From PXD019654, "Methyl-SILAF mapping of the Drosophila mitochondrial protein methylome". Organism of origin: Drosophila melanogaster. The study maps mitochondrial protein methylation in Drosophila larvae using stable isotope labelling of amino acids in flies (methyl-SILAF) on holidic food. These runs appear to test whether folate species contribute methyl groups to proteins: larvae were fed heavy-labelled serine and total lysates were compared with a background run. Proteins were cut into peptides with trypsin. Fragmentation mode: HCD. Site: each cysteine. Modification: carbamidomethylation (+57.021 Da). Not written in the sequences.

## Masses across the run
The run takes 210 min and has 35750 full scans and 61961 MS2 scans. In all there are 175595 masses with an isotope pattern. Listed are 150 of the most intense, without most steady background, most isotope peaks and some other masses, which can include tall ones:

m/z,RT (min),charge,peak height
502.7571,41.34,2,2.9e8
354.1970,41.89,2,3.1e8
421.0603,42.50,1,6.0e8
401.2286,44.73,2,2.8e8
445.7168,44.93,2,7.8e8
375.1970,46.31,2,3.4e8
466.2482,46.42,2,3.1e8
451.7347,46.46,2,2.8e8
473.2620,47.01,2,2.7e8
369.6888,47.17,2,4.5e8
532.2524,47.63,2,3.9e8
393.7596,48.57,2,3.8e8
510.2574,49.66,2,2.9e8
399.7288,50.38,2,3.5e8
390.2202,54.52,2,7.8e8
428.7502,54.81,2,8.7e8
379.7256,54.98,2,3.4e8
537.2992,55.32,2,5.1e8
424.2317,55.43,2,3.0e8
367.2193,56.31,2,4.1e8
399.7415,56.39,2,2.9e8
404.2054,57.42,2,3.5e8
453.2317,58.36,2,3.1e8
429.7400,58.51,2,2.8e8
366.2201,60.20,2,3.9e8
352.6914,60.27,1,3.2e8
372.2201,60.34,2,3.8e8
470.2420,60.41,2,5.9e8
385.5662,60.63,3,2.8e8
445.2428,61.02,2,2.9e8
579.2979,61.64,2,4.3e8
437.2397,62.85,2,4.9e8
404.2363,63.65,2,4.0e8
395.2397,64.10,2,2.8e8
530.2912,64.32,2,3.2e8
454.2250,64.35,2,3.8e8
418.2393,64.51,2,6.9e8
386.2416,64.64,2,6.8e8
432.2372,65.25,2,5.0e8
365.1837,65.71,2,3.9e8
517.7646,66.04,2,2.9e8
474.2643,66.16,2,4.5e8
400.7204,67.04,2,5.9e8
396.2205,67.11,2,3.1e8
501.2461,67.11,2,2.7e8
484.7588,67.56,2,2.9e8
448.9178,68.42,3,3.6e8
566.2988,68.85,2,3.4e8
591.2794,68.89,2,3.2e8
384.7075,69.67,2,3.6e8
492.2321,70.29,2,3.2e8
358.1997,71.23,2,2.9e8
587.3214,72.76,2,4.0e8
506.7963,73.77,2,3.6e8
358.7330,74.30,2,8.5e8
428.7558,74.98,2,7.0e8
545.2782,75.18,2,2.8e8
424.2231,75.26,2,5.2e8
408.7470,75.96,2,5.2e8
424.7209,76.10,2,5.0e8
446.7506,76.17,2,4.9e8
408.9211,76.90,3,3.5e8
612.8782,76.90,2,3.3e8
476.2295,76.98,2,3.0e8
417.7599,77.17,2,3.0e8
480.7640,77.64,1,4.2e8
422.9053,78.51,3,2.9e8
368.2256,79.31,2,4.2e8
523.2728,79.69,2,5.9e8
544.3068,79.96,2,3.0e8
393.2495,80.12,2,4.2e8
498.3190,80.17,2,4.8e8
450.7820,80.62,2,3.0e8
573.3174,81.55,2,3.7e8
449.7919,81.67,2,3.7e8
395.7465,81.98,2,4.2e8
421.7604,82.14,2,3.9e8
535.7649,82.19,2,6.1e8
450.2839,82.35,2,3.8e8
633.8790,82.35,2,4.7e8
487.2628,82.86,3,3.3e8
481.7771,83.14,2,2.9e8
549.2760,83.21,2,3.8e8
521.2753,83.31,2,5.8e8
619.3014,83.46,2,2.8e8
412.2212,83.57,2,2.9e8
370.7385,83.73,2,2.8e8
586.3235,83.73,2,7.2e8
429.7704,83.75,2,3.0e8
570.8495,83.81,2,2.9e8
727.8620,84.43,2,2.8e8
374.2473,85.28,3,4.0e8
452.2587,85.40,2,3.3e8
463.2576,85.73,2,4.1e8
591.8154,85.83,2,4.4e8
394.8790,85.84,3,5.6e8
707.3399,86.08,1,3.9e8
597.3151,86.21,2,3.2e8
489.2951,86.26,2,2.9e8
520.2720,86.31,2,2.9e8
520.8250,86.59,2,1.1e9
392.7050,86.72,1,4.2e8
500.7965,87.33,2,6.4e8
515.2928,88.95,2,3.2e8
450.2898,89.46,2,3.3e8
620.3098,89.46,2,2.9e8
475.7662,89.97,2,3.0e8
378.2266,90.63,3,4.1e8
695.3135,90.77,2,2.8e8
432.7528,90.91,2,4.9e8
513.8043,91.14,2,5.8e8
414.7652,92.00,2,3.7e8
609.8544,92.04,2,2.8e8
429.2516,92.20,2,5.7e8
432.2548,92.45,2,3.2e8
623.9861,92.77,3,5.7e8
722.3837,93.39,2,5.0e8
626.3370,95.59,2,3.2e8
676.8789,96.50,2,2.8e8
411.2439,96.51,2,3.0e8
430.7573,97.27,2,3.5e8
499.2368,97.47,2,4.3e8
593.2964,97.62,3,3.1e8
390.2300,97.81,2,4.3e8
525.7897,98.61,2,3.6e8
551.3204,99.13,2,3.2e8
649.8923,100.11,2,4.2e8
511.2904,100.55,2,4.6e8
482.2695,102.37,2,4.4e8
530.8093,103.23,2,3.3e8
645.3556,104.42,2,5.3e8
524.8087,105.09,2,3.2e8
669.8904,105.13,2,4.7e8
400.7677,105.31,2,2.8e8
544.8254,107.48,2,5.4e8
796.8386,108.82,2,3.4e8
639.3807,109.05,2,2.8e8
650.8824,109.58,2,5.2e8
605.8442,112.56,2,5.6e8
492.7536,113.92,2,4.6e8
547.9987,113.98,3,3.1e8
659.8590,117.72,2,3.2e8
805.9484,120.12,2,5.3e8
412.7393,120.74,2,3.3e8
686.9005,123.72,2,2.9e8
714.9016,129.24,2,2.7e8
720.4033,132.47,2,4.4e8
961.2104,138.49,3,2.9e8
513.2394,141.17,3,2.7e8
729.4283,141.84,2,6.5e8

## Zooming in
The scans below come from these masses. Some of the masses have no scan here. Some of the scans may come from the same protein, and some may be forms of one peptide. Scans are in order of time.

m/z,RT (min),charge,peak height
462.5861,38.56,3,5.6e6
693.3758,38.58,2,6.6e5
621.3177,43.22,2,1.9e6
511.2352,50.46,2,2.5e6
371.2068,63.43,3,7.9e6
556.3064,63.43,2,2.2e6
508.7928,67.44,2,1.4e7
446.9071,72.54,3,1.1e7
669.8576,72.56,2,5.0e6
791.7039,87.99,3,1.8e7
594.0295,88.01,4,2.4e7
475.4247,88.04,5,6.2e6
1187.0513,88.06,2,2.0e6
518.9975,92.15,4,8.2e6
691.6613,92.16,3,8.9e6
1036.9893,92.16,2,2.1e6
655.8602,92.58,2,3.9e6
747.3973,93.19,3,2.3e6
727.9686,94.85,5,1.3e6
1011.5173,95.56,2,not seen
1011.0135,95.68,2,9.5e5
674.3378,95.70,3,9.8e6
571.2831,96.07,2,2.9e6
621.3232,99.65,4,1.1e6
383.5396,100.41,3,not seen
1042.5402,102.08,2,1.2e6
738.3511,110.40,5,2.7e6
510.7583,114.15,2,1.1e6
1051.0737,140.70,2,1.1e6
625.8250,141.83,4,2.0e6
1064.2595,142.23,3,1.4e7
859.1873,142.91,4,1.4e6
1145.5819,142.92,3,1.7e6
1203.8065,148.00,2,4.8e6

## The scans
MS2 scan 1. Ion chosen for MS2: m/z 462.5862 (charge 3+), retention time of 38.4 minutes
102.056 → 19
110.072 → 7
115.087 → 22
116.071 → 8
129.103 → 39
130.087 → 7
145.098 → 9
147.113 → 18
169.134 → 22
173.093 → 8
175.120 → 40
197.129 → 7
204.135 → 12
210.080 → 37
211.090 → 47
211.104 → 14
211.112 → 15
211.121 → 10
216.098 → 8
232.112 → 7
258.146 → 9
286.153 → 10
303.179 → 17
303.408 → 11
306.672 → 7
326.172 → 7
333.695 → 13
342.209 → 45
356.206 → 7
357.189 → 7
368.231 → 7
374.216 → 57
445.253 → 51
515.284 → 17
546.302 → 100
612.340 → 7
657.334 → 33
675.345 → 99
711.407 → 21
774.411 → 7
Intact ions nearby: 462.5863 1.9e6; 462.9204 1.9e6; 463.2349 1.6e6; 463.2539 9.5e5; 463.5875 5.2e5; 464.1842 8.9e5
Top hit: KKEEPVETAAQR
Match confidence: confident
Source protein: Small ribosomal subunit protein mS31 (mRpS31, Q95S88)
Annotation: 175.120 -> y1; 303.179 -> y2; 374.216 -> y3; 445.253 -> y4; 546.302 -> y5; 675.345 -> y6; 774.411 -> y7; 129.103 -> b2(2+); 515.284 -> b4; 258.146 -> b4(2+); 612.340 -> b5; 306.672 -> b5(2+); 711.407 -> b6; 356.206 -> b6(2+); 286.153 -> y2-NH3; 357.189 -> y3-NH3; 657.334 -> y6-H2O; 368.231 -> b3-H2O; 145.098 -> internal-TA-CO; 169.134 -> internal-PV-CO; 173.093 -> internal-TA; 197.129 -> internal-PV; 326.172 -> internal-EPV; 102.056 -> E immonium

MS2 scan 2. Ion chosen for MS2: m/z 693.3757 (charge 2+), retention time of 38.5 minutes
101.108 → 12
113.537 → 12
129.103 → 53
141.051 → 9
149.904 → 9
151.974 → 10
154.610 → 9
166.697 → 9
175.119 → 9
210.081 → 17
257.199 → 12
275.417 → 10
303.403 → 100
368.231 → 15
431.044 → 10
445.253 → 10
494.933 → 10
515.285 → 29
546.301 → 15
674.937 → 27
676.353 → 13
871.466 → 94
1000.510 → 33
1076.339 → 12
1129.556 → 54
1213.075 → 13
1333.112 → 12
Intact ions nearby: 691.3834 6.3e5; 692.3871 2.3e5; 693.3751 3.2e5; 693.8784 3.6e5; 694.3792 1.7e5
The same neutral mass as scan 1, at another charge and at about the same time. Shared peaks include that scan's b4, y1, y4 and y5.
Top hit: KKEEPVETAAQR
Match confidence: confident
Source protein: Small ribosomal subunit protein mS31 (mRpS31, Q95S88)
Annotation: 175.119 -> y1; 445.253 -> y4; 546.301 -> y5; 871.466 -> y8; 1000.510 -> y9; 1129.556 -> y10; 257.199 -> b2; 515.285 -> b4; 368.231 -> b3-H2O; 101.108 -> a1

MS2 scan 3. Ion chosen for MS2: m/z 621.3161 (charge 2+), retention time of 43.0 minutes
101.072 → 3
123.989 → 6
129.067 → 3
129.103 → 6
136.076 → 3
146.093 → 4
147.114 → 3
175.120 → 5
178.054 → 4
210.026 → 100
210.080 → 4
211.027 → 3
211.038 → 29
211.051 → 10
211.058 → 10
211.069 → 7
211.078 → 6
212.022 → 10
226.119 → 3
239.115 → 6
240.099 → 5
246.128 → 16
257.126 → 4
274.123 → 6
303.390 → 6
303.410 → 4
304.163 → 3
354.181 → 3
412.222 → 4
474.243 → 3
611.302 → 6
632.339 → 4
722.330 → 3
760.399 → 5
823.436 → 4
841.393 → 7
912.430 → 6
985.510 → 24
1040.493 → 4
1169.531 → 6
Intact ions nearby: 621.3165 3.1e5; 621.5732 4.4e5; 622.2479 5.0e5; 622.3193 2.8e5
Top hit: QQPQQVEQTR
Match confidence: confident
Source protein: Small ribosomal subunit protein mS31 (mRpS31, Q95S88)
Annotation: 175.120 -> y1; 632.339 -> y5; 760.399 -> y6; 985.510 -> y8; 257.126 -> b2; 354.181 -> b3; 239.115 -> b2-H2O; 240.099 -> b2-NH3; 101.072 -> a1

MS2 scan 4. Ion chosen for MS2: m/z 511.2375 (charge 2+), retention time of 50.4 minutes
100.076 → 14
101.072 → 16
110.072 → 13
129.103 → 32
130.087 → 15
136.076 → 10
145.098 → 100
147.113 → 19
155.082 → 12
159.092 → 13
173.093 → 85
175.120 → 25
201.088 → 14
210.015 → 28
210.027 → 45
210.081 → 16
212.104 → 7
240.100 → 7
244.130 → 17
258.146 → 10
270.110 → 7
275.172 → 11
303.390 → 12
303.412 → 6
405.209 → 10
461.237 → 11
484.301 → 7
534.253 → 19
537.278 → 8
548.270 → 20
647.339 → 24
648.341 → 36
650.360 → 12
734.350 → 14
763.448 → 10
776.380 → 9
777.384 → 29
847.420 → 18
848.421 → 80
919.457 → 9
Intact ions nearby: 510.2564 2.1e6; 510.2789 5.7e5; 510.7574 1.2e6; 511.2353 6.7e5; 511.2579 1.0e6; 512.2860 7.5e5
Top hit: ATDWSADQK
Match confidence: confident
Source protein: beta-ketoacyl-[acyl-carrier-protein] synthase I (CG12170, Q8IGI4)
Annotation: 147.113 -> y1; 275.172 -> y2; 461.237 -> y4; 548.270 -> y5; 734.350 -> y6; 173.093 -> b2; 129.103 -> y1-H2O; 130.087 -> y1-NH3; 258.146 -> y2-NH3; 155.082 -> b2-H2O; 270.110 -> b3-H2O; 145.098 -> a2; 101.072 -> Q immonium; 159.092 -> W immonium

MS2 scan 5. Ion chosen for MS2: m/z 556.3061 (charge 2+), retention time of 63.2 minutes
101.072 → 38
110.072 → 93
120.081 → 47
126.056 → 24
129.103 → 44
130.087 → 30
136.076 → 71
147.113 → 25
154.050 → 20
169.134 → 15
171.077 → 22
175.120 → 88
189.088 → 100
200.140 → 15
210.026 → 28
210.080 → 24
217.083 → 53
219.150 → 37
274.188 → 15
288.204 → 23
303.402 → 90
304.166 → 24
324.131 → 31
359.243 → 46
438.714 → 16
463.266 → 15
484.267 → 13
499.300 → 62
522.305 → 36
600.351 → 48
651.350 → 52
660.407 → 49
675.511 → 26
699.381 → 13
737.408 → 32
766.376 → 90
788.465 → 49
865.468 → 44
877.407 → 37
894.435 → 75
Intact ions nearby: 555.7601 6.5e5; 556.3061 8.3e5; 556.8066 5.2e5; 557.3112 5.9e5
Top hit: VFGAHTPQVR
Match confidence: confident
Source protein: beta-ketoacyl-[acyl-carrier-protein] synthase I (CG12170, Q8IGI4)
Annotation: 175.120 -> y1; 274.188 -> y2; 499.300 -> y4; 600.351 -> y5; 737.408 -> y6; 865.468 -> y8; 304.166 -> b3; 219.150 -> a2; 101.072 -> Q immonium; 110.072 -> H immonium; 120.081 -> F immonium
Another precursor seems to contribute: SEQDEYALR, charge 2, m/z 555.76; its peaks: 217.083 -> b2; 288.204 -> y2; 359.243 -> y3; 522.305 -> y4; 651.350 -> y5; 766.376 -> y6; 894.435 -> y7

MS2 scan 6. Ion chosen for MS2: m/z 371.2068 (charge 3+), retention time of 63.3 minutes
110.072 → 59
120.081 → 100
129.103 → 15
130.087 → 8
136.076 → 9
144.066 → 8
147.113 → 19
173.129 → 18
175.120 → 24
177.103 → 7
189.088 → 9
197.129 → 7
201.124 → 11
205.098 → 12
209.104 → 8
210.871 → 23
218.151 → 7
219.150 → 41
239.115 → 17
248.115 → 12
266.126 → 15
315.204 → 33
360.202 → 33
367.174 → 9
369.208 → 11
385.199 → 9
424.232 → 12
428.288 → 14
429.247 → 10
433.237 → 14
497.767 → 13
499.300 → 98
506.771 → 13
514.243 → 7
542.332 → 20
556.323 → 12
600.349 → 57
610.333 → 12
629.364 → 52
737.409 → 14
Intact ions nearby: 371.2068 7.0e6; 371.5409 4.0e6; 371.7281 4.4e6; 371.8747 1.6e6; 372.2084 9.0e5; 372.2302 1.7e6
The same neutral mass as scan 5, at another charge and at about the same time. Recurring here: scan 5's y1, y4, y5 and y6.
Top hit: VFGAHTPQVR
Match confidence: confident
Source protein: beta-ketoacyl-[acyl-carrier-protein] synthase I (CG12170, Q8IGI4)
Annotation: 175.120 -> y1; 499.300 -> y4; 600.349 -> y5; 737.409 -> y6; 369.208 -> y6(2+); 433.237 -> y8(2+); 506.771 -> y9(2+); 360.202 -> y6-H2O(2+); 424.232 -> y8-H2O(2+); 497.767 -> y9-H2O(2+); 219.150 -> a2; 177.103 -> internal-FG-CO; 205.098 -> internal-FG; 209.104 -> internal-AH; 239.115 -> internal-HT; 266.126 -> internal-GAH; 367.174 -> internal-GAHT; 110.072 -> H immonium; 120.081 -> F immonium

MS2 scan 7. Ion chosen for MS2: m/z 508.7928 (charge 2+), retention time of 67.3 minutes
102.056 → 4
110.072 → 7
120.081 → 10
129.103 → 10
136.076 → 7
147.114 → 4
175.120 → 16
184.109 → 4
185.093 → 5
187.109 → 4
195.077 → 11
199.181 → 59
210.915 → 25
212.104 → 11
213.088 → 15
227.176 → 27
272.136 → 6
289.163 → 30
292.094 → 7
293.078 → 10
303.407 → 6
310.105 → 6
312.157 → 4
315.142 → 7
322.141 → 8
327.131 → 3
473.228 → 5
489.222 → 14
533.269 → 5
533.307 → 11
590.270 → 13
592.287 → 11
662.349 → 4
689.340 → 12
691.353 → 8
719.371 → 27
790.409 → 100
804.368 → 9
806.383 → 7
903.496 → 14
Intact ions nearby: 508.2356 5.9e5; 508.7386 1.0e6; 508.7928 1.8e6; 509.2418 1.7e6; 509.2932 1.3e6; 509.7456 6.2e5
Top hit: ILAGESAISR
Match confidence: confident
Source protein: beta-ketoacyl-[acyl-carrier-protein] synthase I (CG12170, Q8IGI4)
Annotation: 175.120 -> y1; 533.307 -> y5; 662.349 -> y6; 719.371 -> y7; 790.409 -> y8; 903.496 -> y9; 227.176 -> b2; 199.181 -> a2; 102.056 -> E immonium

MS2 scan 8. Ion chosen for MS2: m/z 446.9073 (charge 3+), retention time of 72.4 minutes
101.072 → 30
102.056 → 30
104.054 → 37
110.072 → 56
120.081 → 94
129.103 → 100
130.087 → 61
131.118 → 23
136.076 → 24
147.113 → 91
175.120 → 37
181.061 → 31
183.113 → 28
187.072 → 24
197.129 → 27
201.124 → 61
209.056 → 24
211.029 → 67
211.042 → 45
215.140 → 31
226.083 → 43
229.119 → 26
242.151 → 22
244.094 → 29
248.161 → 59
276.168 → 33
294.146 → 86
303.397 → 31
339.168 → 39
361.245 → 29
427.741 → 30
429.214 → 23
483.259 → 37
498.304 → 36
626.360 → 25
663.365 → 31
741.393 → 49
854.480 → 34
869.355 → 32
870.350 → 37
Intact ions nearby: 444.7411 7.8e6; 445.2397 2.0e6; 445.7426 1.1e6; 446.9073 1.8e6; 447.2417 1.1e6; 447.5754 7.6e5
Top hit: ENLQLDQHLTK
Match confidence: confident
Source protein: beta-ketoacyl-[acyl-carrier-protein] synthase I (CG12170, Q8IGI4)
Annotation: 147.113 -> y1; 248.161 -> y2; 361.245 -> y3; 498.304 -> y4; 626.360 -> y5; 741.393 -> y6; 854.480 -> y7; 427.741 -> y7(2+); 244.094 -> b2; 129.103 -> y1-H2O; 130.087 -> y1-NH3; 483.259 -> y8-NH3(2+); 226.083 -> b2-H2O; 339.168 -> b3-H2O; 102.056 -> a1; 101.072 -> Q immonium; 110.072 -> H immonium

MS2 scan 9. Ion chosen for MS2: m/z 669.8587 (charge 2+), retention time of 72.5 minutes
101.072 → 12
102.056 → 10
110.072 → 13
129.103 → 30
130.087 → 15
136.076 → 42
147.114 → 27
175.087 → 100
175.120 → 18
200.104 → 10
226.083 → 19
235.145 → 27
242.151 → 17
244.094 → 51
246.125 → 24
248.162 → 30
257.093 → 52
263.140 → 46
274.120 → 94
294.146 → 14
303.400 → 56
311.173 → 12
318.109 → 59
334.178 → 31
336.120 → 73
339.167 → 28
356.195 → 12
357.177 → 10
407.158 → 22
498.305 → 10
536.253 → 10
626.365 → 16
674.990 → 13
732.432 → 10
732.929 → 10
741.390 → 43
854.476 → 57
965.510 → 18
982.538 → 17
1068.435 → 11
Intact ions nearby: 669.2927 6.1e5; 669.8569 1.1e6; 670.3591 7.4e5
Same neutral mass as scan 8, in a different charge state and at about the same time. Shared peaks include that scan's b2, y1, y2, y4, y5, y6 and y7.
Top hit: ENLQLDQHLTK
Match confidence: confident
Source protein: beta-ketoacyl-[acyl-carrier-protein] synthase I (CG12170, Q8IGI4)
Annotation: 147.114 -> y1; 248.162 -> y2; 498.305 -> y4; 626.365 -> y5; 741.390 -> y6; 854.476 -> y7; 982.538 -> y8; 244.094 -> b2; 357.177 -> b3; 129.103 -> y1-H2O; 130.087 -> y1-NH3; 965.510 -> y8-NH3; 226.083 -> b2-H2O; 339.167 -> b3-H2O; 102.056 -> a1; 356.195 -> internal-NLQ; 101.072 -> Q immonium; 110.072 -> H immonium

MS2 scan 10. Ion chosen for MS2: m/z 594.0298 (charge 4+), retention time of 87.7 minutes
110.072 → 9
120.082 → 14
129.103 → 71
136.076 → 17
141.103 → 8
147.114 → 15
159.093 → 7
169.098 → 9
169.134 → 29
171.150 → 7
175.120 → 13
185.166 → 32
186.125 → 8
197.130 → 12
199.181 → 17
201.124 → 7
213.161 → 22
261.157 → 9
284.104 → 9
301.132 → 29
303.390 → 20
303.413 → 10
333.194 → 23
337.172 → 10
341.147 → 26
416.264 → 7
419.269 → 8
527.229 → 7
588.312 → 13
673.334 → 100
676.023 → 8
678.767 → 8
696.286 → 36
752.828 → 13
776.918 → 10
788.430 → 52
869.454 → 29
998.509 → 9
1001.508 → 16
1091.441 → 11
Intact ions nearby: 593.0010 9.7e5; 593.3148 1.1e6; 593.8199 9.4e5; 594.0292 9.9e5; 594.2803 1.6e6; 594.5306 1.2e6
Top hit: YHGGHGPHSTMNDLPVPAGDWK
Match confidence: probable
Source protein: RH19679p (COX7B, Q9VVG5)
Annotation: 147.114 -> y1; 333.194 -> y2; 673.334 -> y6; 337.172 -> y6(2+); 869.454 -> y8; 301.132 -> b2; 696.286 -> b13(2+); 752.828 -> b14(2+); 129.103 -> y1-H2O; 341.147 -> internal-PAGD; 527.229 -> internal-PAGDW; 110.072 -> H immonium; 136.076 -> Y immonium; 159.093 -> W immonium

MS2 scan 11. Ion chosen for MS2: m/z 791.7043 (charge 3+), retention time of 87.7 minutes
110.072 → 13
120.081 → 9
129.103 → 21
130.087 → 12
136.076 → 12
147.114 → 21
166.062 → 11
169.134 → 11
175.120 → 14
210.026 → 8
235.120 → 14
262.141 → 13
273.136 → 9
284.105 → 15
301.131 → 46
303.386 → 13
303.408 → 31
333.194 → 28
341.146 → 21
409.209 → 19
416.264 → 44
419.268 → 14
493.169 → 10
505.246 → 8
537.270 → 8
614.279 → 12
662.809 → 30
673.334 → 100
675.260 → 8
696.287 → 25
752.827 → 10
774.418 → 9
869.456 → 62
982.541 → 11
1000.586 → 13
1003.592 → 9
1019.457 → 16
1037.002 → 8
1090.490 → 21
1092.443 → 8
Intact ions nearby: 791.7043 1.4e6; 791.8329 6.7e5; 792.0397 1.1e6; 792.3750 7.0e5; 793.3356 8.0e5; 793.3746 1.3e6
Same neutral mass as scan 10, in a different charge state and at about the same time. Recurring here: that scan's b2, b13(2+), b14(2+), y1, y2, y6 and y8.
Top hit: YHGGHGPHSTMNDLPVPAGDWK
Match confidence: probable
Source protein: RH19679p (COX7B, Q9VVG5)
Annotation: 147.114 -> y1; 333.194 -> y2; 505.246 -> y4; 673.334 -> y6; 869.456 -> y8; 982.541 -> y9; 301.131 -> b2; 696.287 -> b13(2+); 752.827 -> b14(2+); 129.103 -> y1-H2O; 130.087 -> y1-NH3; 273.136 -> a2; 235.120 -> internal-PH; 341.146 -> internal-PAGD; 537.270 -> internal-PVPAGD; 110.072 -> H immonium; 136.076 -> Y immonium

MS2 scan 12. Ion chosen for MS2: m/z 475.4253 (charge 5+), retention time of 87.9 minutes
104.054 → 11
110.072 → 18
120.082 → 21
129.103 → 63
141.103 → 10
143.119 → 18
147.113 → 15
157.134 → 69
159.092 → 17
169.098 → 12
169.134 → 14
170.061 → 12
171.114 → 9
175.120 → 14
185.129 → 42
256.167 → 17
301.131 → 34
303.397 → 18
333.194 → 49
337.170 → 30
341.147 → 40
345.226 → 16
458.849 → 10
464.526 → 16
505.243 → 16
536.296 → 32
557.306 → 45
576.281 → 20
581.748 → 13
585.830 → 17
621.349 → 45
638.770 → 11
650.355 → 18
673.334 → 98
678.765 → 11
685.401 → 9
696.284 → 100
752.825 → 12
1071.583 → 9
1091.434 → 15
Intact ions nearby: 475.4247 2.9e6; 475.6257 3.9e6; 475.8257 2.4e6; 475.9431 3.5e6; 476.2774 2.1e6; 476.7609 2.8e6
The same neutral mass as scan 10, in a different charge state and at about the same time. Recurring here: scan 10's b2, b13(2+), b14(2+), y1, y2, y6 and y6(2+).
Top hit: YHGGHGPHSTMNDLPVPAGDWK
Match confidence: probable
Source protein: RH19679p (COX7B, Q9VVG5)
Annotation: 147.113 -> y1; 333.194 -> y2; 505.243 -> y4; 576.281 -> y5; 673.334 -> y6; 337.170 -> y6(2+); 301.131 -> b2; 581.748 -> b11(2+); 638.770 -> b12(2+); 696.284 -> b13(2+); 464.526 -> b13(3+); 752.825 -> b14(2+); 129.103 -> y1-H2O; 141.103 -> internal-PA-CO; 169.098 -> internal-PA; 341.147 -> internal-PAGD; 104.054 -> M immonium; 110.072 -> H immonium; 159.092 -> W immonium

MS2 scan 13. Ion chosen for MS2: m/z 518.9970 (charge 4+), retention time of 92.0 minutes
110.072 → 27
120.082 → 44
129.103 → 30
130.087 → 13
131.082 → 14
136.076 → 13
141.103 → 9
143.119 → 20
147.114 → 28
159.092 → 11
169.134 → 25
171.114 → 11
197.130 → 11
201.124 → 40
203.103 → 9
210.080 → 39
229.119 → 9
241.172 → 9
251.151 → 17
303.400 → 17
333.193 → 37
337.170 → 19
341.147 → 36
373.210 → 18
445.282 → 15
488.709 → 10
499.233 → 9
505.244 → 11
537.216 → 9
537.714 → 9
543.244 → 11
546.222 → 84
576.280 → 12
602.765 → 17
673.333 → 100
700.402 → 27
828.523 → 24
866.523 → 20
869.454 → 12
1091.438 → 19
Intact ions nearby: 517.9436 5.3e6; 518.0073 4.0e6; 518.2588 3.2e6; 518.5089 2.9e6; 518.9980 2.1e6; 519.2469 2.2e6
Relative to scan 10, the neutral mass is about 300.13 Da lighter. Recurring here: scan 10's y1, y2, y6, y6(2+) and y8. Moved by the same mass, divided by the ion's charge: that scan's b13(2+) to 546.222 (b11(2+) here), b14(2+) to 602.765 (b12(2+) here).
Top hit: GGHGPHSTMNDLPVPAGDWK
Match confidence: probable
Source protein: RH19679p (COX7B, Q9VVG5)
Annotation: 147.114 -> y1; 333.193 -> y2; 505.244 -> y4; 576.280 -> y5; 673.333 -> y6; 337.170 -> y6(2+); 869.454 -> y8; 543.244 -> b6; 488.709 -> b10(2+); 1091.438 -> b11; 546.222 -> b11(2+); 602.765 -> b12(2+); 129.103 -> y1-H2O; 130.087 -> y1-NH3; 537.216 -> b11-H2O(2+); 537.714 -> b11-NH3(2+); 169.134 -> internal-PV-CO; 197.130 -> internal-PV; 201.124 -> internal-DL-CO; 229.119 -> internal-DL; 341.147 -> internal-PAGD; 110.072 -> H immonium; 159.092 -> W immonium

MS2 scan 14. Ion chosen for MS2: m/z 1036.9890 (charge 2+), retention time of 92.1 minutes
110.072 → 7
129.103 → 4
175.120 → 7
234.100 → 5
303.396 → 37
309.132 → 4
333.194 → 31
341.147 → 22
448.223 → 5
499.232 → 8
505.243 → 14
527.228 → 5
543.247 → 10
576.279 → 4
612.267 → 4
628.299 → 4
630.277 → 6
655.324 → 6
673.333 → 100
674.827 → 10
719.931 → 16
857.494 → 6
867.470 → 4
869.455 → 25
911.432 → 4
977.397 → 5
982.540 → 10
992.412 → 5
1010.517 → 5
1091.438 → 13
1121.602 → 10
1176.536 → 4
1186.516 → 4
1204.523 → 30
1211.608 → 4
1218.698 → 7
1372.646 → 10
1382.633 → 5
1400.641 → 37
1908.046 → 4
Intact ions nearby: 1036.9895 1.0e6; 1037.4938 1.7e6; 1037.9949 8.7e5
The same neutral mass as scan 13, in a different charge state and at about the same time. Recurring here: scan 13's b6, b11, y2, y4, y5, y6 and y8.
Top hit: GGHGPHSTMNDLPVPAGDWK
Match confidence: confident
Source protein: RH19679p (COX7B, Q9VVG5)
Annotation: 333.194 -> y2; 448.223 -> y3; 505.243 -> y4; 576.279 -> y5; 673.333 -> y6; 869.455 -> y8; 982.540 -> y9; 1211.608 -> y11; 911.432 -> y17(2+); 309.132 -> b4; 543.247 -> b6; 630.277 -> b7; 1091.438 -> b11; 1204.523 -> b12; 1400.641 -> b14; 129.103 -> y1-H2O; 655.324 -> y6-H2O; 234.100 -> b3-H2O; 612.267 -> b7-H2O; 1186.516 -> b12-H2O; 1382.633 -> b14-H2O; 1372.646 -> a14; 341.147 -> internal-PAGD; 527.228 -> internal-PAGDW; 110.072 -> H immonium

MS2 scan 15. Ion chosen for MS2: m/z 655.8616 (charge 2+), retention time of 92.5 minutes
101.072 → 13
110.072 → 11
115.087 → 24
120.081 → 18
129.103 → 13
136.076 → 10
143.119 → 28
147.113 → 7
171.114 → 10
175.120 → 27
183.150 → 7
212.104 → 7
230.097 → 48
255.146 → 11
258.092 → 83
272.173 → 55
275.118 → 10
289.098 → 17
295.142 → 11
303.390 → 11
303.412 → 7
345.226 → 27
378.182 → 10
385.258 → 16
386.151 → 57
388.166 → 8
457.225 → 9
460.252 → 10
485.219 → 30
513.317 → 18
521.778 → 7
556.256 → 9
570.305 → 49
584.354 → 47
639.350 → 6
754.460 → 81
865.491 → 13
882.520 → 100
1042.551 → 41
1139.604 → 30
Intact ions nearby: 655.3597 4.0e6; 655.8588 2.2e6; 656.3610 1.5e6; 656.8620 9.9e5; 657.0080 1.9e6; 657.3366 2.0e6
Top hit: GLPCQVAAQIPR at M+1
Match confidence: confident
Source protein: beta-ketoacyl-[acyl-carrier-protein] synthase I (CG12170, Q8IGI4)
Annotation: 175.120 -> y1; 272.173 -> y2; 385.258 -> y3; 513.317 -> y4; 584.354 -> y5; 754.460 -> y7; 882.520 -> y8; 1042.551 -> y9; 521.778 -> y9(2+); 1139.604 -> y10; 570.305 -> y10(2+); 171.114 -> b2; 556.256 -> b5; 255.146 -> y2-NH3; 865.491 -> y8-NH3; 143.119 -> a2; 230.097 -> internal-PC-CO; 258.092 -> internal-PC; 289.098 -> internal-CQ; 386.151 -> internal-PCQ; 388.166 -> internal-CQV; 485.219 -> internal-PCQV; 101.072 -> Q immonium

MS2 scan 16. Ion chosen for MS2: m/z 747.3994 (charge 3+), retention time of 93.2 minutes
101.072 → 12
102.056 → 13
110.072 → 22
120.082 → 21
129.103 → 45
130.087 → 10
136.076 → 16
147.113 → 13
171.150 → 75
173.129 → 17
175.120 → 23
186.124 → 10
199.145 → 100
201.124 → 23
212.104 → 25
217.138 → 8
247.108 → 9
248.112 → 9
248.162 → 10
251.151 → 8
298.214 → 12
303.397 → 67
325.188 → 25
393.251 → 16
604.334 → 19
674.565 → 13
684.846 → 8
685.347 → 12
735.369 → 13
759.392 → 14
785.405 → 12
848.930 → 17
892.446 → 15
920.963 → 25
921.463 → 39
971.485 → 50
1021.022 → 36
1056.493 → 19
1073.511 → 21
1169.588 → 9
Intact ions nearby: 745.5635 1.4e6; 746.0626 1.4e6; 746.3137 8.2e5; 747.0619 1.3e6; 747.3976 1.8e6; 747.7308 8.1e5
Top hit: VVVTGSGAVTPLGNNGPDSWRR at M+1
Match confidence: probable
Source protein: beta-ketoacyl-[acyl-carrier-protein] synthase I (CG12170, Q8IGI4)
Annotation: 175.120 -> y1; 604.334 -> y4; 684.846 -> y12(2+); 735.369 -> y13(2+); 848.930 -> y16(2+); 892.446 -> y17(2+); 920.963 -> y18(2+); 971.485 -> y19(2+); 1021.022 -> y20(2+); 199.145 -> b2; 298.214 -> b3; 171.150 -> a2; 173.129 -> internal-VT-CO; 201.124 -> internal-VT; 685.347 -> y12(2+) iso1; 921.463 -> y18(2+) iso1

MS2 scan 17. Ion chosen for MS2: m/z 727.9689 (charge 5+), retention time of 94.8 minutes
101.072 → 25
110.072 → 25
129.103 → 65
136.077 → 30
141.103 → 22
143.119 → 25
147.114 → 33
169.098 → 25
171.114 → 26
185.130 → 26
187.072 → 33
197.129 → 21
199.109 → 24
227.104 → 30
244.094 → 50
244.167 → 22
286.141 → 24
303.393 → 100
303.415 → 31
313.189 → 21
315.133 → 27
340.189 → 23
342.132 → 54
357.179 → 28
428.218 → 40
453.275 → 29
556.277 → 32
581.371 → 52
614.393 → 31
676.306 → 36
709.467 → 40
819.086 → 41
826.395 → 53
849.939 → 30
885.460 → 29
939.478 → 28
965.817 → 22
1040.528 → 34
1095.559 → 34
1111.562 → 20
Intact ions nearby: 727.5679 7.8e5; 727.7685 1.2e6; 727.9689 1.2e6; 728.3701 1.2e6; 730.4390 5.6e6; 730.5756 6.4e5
Top hit: AIQDAGIAPEDVTYVNAHATSTPTGDRIESHAIGR at M+2
Match confidence: possible
Source protein: beta-ketoacyl-[acyl-carrier-protein] synthase I (CG12170, Q8IGI4), if the peptide is right
Annotation: 1095.559 -> y21(2+); 185.130 -> b2; 313.189 -> b3; 428.218 -> b4; 556.277 -> b6; 101.072 -> Q immonium; 110.072 -> H immonium; 136.077 -> Y immonium

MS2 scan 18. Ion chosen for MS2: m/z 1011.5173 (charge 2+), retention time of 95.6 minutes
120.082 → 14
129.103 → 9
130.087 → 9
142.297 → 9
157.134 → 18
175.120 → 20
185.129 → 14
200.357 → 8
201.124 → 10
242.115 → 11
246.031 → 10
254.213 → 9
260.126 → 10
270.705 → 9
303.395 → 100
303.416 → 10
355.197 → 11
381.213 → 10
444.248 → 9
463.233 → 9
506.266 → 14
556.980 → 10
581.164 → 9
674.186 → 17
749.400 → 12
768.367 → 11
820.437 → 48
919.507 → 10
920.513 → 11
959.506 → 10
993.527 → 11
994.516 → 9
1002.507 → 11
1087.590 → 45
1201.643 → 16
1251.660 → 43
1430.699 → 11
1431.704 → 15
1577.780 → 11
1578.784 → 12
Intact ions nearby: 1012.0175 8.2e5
Top hit: ALSTAFNDNPAVASRPFDK at M+1
Match confidence: confident
Source protein: beta-ketoacyl-[acyl-carrier-protein] synthase I (CG12170, Q8IGI4)
Annotation: 506.266 -> y4; 749.400 -> y6; 820.437 -> y7; 919.507 -> y8; 1087.590 -> y10; 1201.643 -> y11; 1430.699 -> y13; 1577.780 -> y14; 185.129 -> b2; 444.248 -> b5; 129.103 -> y1-H2O; 130.087 -> y1-NH3; 355.197 -> b4-H2O; 157.134 -> a2; 1002.507 -> parent-NH3(2+); 242.115 -> internal-STA-H2O; 260.126 -> internal-STA; 120.082 -> F immonium; 920.513 -> y8 iso1; 1431.704 -> y13 iso1; 1578.784 -> y14 iso1

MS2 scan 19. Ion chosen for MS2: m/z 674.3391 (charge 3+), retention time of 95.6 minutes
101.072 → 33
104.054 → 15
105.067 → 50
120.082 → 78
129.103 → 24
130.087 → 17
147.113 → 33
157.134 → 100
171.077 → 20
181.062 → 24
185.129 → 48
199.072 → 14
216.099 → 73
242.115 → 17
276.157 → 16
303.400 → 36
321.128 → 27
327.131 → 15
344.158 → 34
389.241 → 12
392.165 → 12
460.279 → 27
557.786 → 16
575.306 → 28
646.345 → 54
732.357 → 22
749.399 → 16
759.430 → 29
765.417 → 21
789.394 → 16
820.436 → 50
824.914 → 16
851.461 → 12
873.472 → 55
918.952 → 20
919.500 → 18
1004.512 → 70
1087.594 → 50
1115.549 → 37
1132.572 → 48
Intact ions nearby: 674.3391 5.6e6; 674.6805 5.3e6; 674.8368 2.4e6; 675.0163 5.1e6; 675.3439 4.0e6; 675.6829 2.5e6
Top hit: ALSTAFNDNPAVASRPFDK
Match confidence: probable
Source protein: beta-ketoacyl-[acyl-carrier-protein] synthase I (CG12170, Q8IGI4)
Annotation: 147.113 -> y1; 749.399 -> y6; 820.436 -> y7; 919.500 -> y8; 1087.594 -> y10; 789.394 -> y14(2+); 824.914 -> y15(2+); 918.952 -> y17(2+); 185.129 -> b2; 129.103 -> y1-H2O; 130.087 -> y1-NH3; 157.134 -> a2; 327.131 -> internal-DNP; 120.082 -> F immonium

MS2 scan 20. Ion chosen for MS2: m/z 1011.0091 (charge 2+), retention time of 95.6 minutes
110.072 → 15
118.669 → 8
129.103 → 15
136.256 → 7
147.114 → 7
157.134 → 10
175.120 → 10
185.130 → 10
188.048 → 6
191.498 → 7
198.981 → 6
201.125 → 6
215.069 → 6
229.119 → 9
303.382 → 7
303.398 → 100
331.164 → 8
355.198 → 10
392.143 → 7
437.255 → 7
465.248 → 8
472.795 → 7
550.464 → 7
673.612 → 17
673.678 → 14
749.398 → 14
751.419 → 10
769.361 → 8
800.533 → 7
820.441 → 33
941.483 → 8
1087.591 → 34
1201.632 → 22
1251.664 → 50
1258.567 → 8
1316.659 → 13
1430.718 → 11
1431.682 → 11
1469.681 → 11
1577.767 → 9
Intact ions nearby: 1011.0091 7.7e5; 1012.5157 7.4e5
Same neutral mass as scan 19, at another charge and at about the same time. Recurring here: scan 19's b2, y1, y6, y7 and y10.
Top hit: ALSTAFNDNPAVASRPFDK
Match confidence: confident
Source protein: beta-ketoacyl-[acyl-carrier-protein] synthase I (CG12170, Q8IGI4)
Annotation: 147.114 -> y1; 749.398 -> y6; 820.441 -> y7; 1087.591 -> y10; 1201.632 -> y11; 1316.659 -> y12; 1430.718 -> y13; 1577.767 -> y14; 185.130 -> b2; 129.103 -> y1-H2O; 355.198 -> b4-H2O; 157.134 -> a2

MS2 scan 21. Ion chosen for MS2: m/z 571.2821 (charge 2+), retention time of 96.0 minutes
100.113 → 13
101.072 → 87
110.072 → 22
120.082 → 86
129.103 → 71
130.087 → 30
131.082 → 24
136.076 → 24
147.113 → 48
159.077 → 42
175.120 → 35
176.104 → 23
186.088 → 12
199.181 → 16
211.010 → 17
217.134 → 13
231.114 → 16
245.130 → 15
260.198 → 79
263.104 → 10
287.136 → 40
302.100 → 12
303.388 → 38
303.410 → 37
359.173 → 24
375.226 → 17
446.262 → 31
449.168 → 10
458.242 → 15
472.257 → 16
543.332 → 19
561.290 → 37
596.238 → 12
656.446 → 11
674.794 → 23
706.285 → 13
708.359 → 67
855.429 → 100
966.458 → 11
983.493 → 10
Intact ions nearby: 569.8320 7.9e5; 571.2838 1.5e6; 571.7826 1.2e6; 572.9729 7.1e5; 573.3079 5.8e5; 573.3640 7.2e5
Top hit: TGQFFDADLK
Match confidence: confident
Source protein: CG14957 protein (CG14957, A4V9Y0)
Annotation: 147.113 -> y1; 260.198 -> y2; 375.226 -> y3; 446.262 -> y4; 561.290 -> y5; 708.359 -> y6; 855.429 -> y7; 983.493 -> y8; 159.077 -> b2; 287.136 -> b3; 129.103 -> y1-H2O; 130.087 -> y1-NH3; 966.458 -> y8-NH3; 131.082 -> a2; 186.088 -> internal-GQ; 263.104 -> internal-FD; 302.100 -> internal-DAD; 449.168 -> internal-FDAD; 101.072 -> Q immonium; 120.082 -> F immonium

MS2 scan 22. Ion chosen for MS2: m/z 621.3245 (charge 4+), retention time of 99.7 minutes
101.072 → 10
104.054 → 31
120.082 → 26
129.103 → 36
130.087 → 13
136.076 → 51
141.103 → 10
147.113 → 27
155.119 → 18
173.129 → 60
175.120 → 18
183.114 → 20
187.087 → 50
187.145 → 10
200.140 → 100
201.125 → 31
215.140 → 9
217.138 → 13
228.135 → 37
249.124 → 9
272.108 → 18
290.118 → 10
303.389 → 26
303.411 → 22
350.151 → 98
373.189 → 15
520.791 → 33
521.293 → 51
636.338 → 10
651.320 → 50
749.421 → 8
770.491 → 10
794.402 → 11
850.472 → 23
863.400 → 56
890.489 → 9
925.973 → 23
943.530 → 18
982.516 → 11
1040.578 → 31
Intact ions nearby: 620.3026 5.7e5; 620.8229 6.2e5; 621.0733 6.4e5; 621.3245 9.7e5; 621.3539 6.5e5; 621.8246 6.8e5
Top hit: NIASMLGTSESDKKQTESELLAK at M+2
Match confidence: possible
Source protein: Small ribosomal subunit protein mS31 (mRpS31, Q95S88), if the peptide is right
Annotation: 147.113 -> y1; 890.489 -> y8; 925.973 -> y17(2+); 982.516 -> y18(2+); 228.135 -> b2; 129.103 -> y1-H2O; 130.087 -> y1-NH3; 201.125 -> y2-NH3; 200.140 -> a2; 272.108 -> internal-ASM-H2O; 290.118 -> internal-ASM; 101.072 -> Q immonium; 104.054 -> M immonium

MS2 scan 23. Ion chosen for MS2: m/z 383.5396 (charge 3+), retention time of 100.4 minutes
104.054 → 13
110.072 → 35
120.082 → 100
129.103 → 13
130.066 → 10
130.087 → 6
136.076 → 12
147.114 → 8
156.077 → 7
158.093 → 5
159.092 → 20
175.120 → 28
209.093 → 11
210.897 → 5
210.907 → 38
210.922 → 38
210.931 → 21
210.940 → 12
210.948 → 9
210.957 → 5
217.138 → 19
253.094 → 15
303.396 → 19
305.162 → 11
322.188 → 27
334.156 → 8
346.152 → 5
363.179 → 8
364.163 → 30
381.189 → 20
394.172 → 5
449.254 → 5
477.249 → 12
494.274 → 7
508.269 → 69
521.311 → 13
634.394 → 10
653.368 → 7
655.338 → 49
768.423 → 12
Top hit: KDHIFWFR
Match confidence: confident
Source protein: Small ribosomal subunit protein mS31 (mRpS31, Q95S88)
Annotation: 175.120 -> y1; 322.188 -> y2; 508.269 -> y3; 655.338 -> y4; 768.423 -> y5; 381.189 -> b3; 494.274 -> b4; 158.093 -> y1-NH3; 305.162 -> y2-NH3; 363.179 -> b3-H2O; 364.163 -> b3-NH3; 477.249 -> b4-NH3; 253.094 -> internal-DH; 334.156 -> internal-FW; 110.072 -> H immonium; 120.082 -> F immonium; 159.092 -> W immonium

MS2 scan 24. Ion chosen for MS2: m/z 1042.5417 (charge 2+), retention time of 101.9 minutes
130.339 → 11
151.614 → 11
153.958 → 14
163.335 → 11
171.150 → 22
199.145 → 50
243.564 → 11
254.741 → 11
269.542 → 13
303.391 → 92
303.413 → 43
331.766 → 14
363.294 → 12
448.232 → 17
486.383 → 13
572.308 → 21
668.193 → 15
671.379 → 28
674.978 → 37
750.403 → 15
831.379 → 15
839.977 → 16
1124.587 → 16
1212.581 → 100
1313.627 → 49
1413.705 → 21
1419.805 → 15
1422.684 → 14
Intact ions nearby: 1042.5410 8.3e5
Top hit: VVVTGSGAVTPLGNNGPDSWR at M+1
Match confidence: probable
Source protein: beta-ketoacyl-[acyl-carrier-protein] synthase I (CG12170, Q8IGI4)
Annotation: 448.232 -> y3; 831.379 -> y7; 1212.581 -> y11; 1313.627 -> y12; 199.145 -> b2; 671.379 -> b8; 171.150 -> a2

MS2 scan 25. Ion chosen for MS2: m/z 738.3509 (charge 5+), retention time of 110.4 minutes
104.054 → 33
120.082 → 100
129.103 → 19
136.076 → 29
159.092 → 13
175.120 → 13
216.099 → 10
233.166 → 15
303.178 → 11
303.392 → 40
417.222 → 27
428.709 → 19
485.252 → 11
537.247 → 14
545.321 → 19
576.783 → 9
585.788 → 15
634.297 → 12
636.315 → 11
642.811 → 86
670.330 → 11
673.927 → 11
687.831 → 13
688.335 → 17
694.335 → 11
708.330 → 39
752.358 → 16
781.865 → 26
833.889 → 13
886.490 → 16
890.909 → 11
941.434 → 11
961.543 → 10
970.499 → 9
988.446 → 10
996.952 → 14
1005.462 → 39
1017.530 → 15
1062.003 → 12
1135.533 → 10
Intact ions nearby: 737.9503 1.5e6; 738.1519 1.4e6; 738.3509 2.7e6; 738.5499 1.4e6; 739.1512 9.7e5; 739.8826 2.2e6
Top hit: no confident match

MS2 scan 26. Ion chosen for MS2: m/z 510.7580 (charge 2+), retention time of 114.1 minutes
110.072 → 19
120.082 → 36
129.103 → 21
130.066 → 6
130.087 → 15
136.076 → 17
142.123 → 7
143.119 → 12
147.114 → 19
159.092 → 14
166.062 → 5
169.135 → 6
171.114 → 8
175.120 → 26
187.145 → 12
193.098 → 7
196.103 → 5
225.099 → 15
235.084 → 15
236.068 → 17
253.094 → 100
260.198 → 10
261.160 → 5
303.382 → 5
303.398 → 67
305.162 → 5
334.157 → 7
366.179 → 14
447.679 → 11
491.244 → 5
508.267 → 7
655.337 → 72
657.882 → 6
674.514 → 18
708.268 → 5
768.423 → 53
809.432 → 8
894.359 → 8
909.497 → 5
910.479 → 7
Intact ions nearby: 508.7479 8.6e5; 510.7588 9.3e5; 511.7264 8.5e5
Compared with scan 23, the neutral mass is about 128.10 Da lighter. Recurring here: that scan's y1, y3, y4 and y5. Moved by the same mass: scan 23's b3 to 253.094 (b2 here), b4 to 366.179 (b3 here).
Top hit: DHIFWFR
Match confidence: confident
Source protein: Small ribosomal subunit protein mS31 (mRpS31, Q95S88)
Annotation: 175.120 -> y1; 508.267 -> y3; 655.337 -> y4; 768.423 -> y5; 253.094 -> b2; 366.179 -> b3; 305.162 -> y2-NH3; 491.244 -> y3-NH3; 235.084 -> b2-H2O; 225.099 -> a2; 261.160 -> internal-IF; 334.157 -> internal-FW; 110.072 -> H immonium; 120.082 -> F immonium; 159.092 -> W immonium

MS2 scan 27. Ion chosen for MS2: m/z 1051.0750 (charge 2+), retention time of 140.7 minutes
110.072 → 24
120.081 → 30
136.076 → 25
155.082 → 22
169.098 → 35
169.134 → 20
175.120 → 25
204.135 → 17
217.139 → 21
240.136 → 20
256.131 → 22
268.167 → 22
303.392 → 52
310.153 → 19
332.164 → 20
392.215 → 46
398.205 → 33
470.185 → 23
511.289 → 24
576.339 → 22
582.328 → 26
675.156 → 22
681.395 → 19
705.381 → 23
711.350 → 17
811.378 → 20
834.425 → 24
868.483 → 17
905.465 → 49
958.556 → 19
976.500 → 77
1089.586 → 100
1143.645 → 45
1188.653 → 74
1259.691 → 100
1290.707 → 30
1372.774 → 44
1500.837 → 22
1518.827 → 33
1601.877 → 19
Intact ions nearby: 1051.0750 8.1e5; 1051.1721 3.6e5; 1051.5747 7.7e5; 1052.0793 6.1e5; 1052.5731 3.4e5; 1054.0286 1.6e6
Top hit: LMSPATQLAVLAAEEALSTGK
Match confidence: probable
Source protein: beta-ketoacyl-[acyl-carrier-protein] synthase I (CG12170, Q8IGI4)
Annotation: 204.135 -> y2; 392.215 -> y4; 576.339 -> y6; 705.381 -> y7; 834.425 -> y8; 905.465 -> y9; 976.500 -> y10; 1089.586 -> y11; 1188.653 -> y12; 1259.691 -> y13; 1372.774 -> y14; 1500.837 -> y15; 1601.877 -> y16; 332.164 -> b3; 711.350 -> b7-H2O; 217.139 -> a2; 169.098 -> internal-PA; 256.131 -> internal-SPA; 398.205 -> internal-PATQ; 511.289 -> internal-PATQL; 582.328 -> internal-PATQLA

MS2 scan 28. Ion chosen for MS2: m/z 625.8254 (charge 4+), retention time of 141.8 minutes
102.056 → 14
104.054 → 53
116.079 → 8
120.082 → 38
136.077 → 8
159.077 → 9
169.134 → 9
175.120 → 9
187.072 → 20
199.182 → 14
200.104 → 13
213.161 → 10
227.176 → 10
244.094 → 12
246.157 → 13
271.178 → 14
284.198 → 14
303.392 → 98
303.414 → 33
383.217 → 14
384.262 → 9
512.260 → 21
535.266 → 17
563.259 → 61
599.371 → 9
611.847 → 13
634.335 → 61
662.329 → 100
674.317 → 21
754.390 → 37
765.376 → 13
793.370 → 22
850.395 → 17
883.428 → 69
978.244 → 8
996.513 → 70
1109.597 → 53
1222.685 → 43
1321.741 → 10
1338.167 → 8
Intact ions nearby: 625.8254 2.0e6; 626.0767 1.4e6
Top hit: SRDGFVMGEGAAVLLLEELEHAR at M+1
Match confidence: confident
Source protein: beta-ketoacyl-[acyl-carrier-protein] synthase I (CG12170, Q8IGI4)
Annotation: 175.120 -> y1; 246.157 -> y2; 383.217 -> y3; 512.260 -> y4; 754.390 -> y6; 883.428 -> y7; 996.513 -> y8; 1109.597 -> y9; 1222.685 -> y10; 611.847 -> y10(2+); 563.259 -> b5; 662.329 -> b6; 793.370 -> b7; 850.395 -> b8; 535.266 -> a5; 634.335 -> a6; 765.376 -> a7; 159.077 -> internal-GE-CO; 187.072 -> internal-GE; 199.182 -> internal-LL-CO; 200.104 -> internal-GAA; 213.161 -> internal-VL; 227.176 -> internal-LL; 244.094 -> internal-GEG; 284.198 -> internal-AVL; 102.056 -> E immonium; 104.054 -> M immonium; 120.082 -> F immonium

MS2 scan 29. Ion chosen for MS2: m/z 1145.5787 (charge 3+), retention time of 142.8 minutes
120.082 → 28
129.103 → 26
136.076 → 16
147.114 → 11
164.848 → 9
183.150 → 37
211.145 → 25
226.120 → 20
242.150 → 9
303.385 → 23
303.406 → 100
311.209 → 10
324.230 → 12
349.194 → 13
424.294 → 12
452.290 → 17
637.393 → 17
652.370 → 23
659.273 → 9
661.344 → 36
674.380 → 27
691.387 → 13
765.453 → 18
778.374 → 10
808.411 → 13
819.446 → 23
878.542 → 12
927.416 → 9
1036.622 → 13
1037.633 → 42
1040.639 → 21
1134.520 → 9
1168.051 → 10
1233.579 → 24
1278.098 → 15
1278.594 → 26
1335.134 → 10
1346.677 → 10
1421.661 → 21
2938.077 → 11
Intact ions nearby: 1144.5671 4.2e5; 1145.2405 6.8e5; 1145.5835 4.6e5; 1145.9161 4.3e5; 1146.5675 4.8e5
Top hit: GAPILAEILGYGLSGDAYHITSPSDDGAGATLAMK at M+2
Match confidence: probable
Source protein: beta-ketoacyl-[acyl-carrier-protein] synthase I (CG12170, Q8IGI4)
Annotation: 147.114 -> y1; 349.194 -> y3; 691.387 -> y7; 819.446 -> y9; 1233.579 -> y13; 1421.661 -> y15; 1168.051 -> y24(2+); 1278.098 -> y26(2+); 226.120 -> b3; 452.290 -> b5; 652.370 -> b7; 765.453 -> b8; 878.542 -> b9; 129.103 -> y1-H2O; 424.294 -> a5; 324.230 -> internal-PIL; 637.393 -> internal-PILAEI; 136.076 -> Y immonium; 1278.594 -> y26(2+) iso1

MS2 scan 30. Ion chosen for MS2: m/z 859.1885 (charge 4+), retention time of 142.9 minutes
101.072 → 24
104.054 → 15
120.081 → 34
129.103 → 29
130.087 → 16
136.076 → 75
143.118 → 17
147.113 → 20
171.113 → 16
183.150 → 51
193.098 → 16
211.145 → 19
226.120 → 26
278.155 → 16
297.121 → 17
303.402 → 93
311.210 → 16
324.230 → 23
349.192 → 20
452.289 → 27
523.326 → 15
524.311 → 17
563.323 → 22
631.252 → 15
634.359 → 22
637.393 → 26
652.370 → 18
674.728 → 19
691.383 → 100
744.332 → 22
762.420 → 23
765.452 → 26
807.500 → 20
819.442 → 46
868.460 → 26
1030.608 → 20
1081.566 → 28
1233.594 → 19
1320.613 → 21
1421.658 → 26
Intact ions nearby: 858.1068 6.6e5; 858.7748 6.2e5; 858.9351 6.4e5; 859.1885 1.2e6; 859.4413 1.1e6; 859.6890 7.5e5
Top hit: GAPILAEILGYGLSGDAYHITSPSDDGAGATLAMK at M+1
Match confidence: probable
Source protein: beta-ketoacyl-[acyl-carrier-protein] synthase I (CG12170, Q8IGI4)
Annotation: 147.113 -> y1; 278.155 -> y2; 349.192 -> y3; 563.323 -> y5; 634.359 -> y6; 691.383 -> y7; 762.420 -> y8; 819.442 -> y9; 1320.613 -> y14; 1421.658 -> y15; 226.120 -> b3; 452.289 -> b5; 523.326 -> b6; 652.370 -> b7; 765.452 -> b8; 129.103 -> y1-H2O; 130.087 -> y1-NH3; 101.072 -> a2; 143.118 -> internal-LG-CO; 171.113 -> internal-LG; 183.150 -> internal-PI-CO; 211.145 -> internal-PI; 324.230 -> internal-PIL; 524.311 -> internal-PILAE; 637.393 -> internal-PILAEI; 104.054 -> M immonium; 136.076 -> Y immonium

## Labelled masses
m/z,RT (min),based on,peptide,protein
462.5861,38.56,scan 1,KKEEPVETAAQR,mRpS31
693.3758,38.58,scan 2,KKEEPVETAAQR,mRpS31
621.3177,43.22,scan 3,QQPQQVEQTR,mRpS31
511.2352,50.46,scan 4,ATDWSADQK,beta-ketoacyl-[acyl-carrier-protein] synthase I (Q8IGI4)
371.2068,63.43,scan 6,VFGAHTPQVR,beta-ketoacyl-[acyl-carrier-protein] synthase I (Q8IGI4)
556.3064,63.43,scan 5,VFGAHTPQVR,beta-ketoacyl-[acyl-carrier-protein] synthase I (Q8IGI4)
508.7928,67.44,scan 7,ILAGESAISR,beta-ketoacyl-[acyl-carrier-protein] synthase I (Q8IGI4)
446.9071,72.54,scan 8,ENLQLDQHLTK,beta-ketoacyl-[acyl-carrier-protein] synthase I (Q8IGI4)
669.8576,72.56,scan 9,ENLQLDQHLTK,beta-ketoacyl-[acyl-carrier-protein] synthase I (Q8IGI4)
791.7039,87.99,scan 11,YHGGHGPHSTMNDLPVPAGDWK,COX7B
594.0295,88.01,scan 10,YHGGHGPHSTMNDLPVPAGDWK,COX7B
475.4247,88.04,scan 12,YHGGHGPHSTMNDLPVPAGDWK,COX7B
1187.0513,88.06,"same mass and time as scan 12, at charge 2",YHGGHGPHSTMNDLPVPAGDWK,COX7B
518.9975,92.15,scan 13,GGHGPHSTMNDLPVPAGDWK,COX7B
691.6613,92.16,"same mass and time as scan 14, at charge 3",GGHGPHSTMNDLPVPAGDWK,COX7B
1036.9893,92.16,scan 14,GGHGPHSTMNDLPVPAGDWK,COX7B
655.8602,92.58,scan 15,GLPCQVAAQIPR at M+1,beta-ketoacyl-[acyl-carrier-protein] synthase I (Q8IGI4)
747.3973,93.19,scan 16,VVVTGSGAVTPLGNNGPDSWRR at M+1,beta-ketoacyl-[acyl-carrier-protein] synthase I (Q8IGI4)
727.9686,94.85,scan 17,AIQDAGIAPEDVTYVNAHATSTPTGDRIESHAIGR at M+2 (uncertain),"beta-ketoacyl-[acyl-carrier-protein] synthase I (Q8IGI4), if the peptide is right"
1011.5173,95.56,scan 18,ALSTAFNDNPAVASRPFDK at M+1,beta-ketoacyl-[acyl-carrier-protein] synthase I (Q8IGI4)
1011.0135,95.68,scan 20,ALSTAFNDNPAVASRPFDK,beta-ketoacyl-[acyl-carrier-protein] synthase I (Q8IGI4)
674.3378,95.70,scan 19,ALSTAFNDNPAVASRPFDK,beta-ketoacyl-[acyl-carrier-protein] synthase I (Q8IGI4)
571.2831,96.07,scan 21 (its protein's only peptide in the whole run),TGQFFDADLK,CG14957 protein (A4V9Y0) (rests on one peptide)
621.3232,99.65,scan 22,NIASMLGTSESDKKQTESELLAK at M+2 (uncertain),"mRpS31, if the peptide is right"
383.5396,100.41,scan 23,KDHIFWFR,mRpS31
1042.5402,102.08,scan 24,VVVTGSGAVTPLGNNGPDSWR at M+1,beta-ketoacyl-[acyl-carrier-protein] synthase I (Q8IGI4)
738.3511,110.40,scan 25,no label,-
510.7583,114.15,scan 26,DHIFWFR,mRpS31
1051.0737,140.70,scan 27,LMSPATQLAVLAAEEALSTGK,beta-ketoacyl-[acyl-carrier-protein] synthase I (Q8IGI4)
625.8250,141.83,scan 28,SRDGFVMGEGAAVLLLEELEHAR at M+1,beta-ketoacyl-[acyl-carrier-protein] synthase I (Q8IGI4)
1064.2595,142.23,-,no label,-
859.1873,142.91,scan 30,GAPILAEILGYGLSGDAYHITSPSDDGAGATLAMK at M+1,beta-ketoacyl-[acyl-carrier-protein] synthase I (Q8IGI4)
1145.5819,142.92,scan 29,GAPILAEILGYGLSGDAYHITSPSDDGAGATLAMK at M+2,beta-ketoacyl-[acyl-carrier-protein] synthase I (Q8IGI4)
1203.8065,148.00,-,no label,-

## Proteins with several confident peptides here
- Scans 1, 2, 3, 23 and 26: 4 peptides of Small ribosomal subunit protein mS31 (mRpS31, Q95S88). These scans cover residues 50-61, 177-186 and 345-352 of its 376 residues. Scan 22 may belong here too.
- Scans 4, 5, 6, 7, 8, 9, 15, 16, 18, 19, 20, 24, 27, 28, 29 and 30: 11 peptides of beta-ketoacyl-[acyl-carrier-protein] synthase I (CG12170, Q8IGI4). These scans cover residues 35-66, 73-95, 100-120, 240-281, 284-318, 355-364 and 415-423 of its 447 residues. Scan 17 may belong here too.
- Scans 10, 11, 12, 13 and 14: 2 peptides of RH19679p (COX7B, Q9VVG5). These scans cover residues 24-45 of its 90 residues.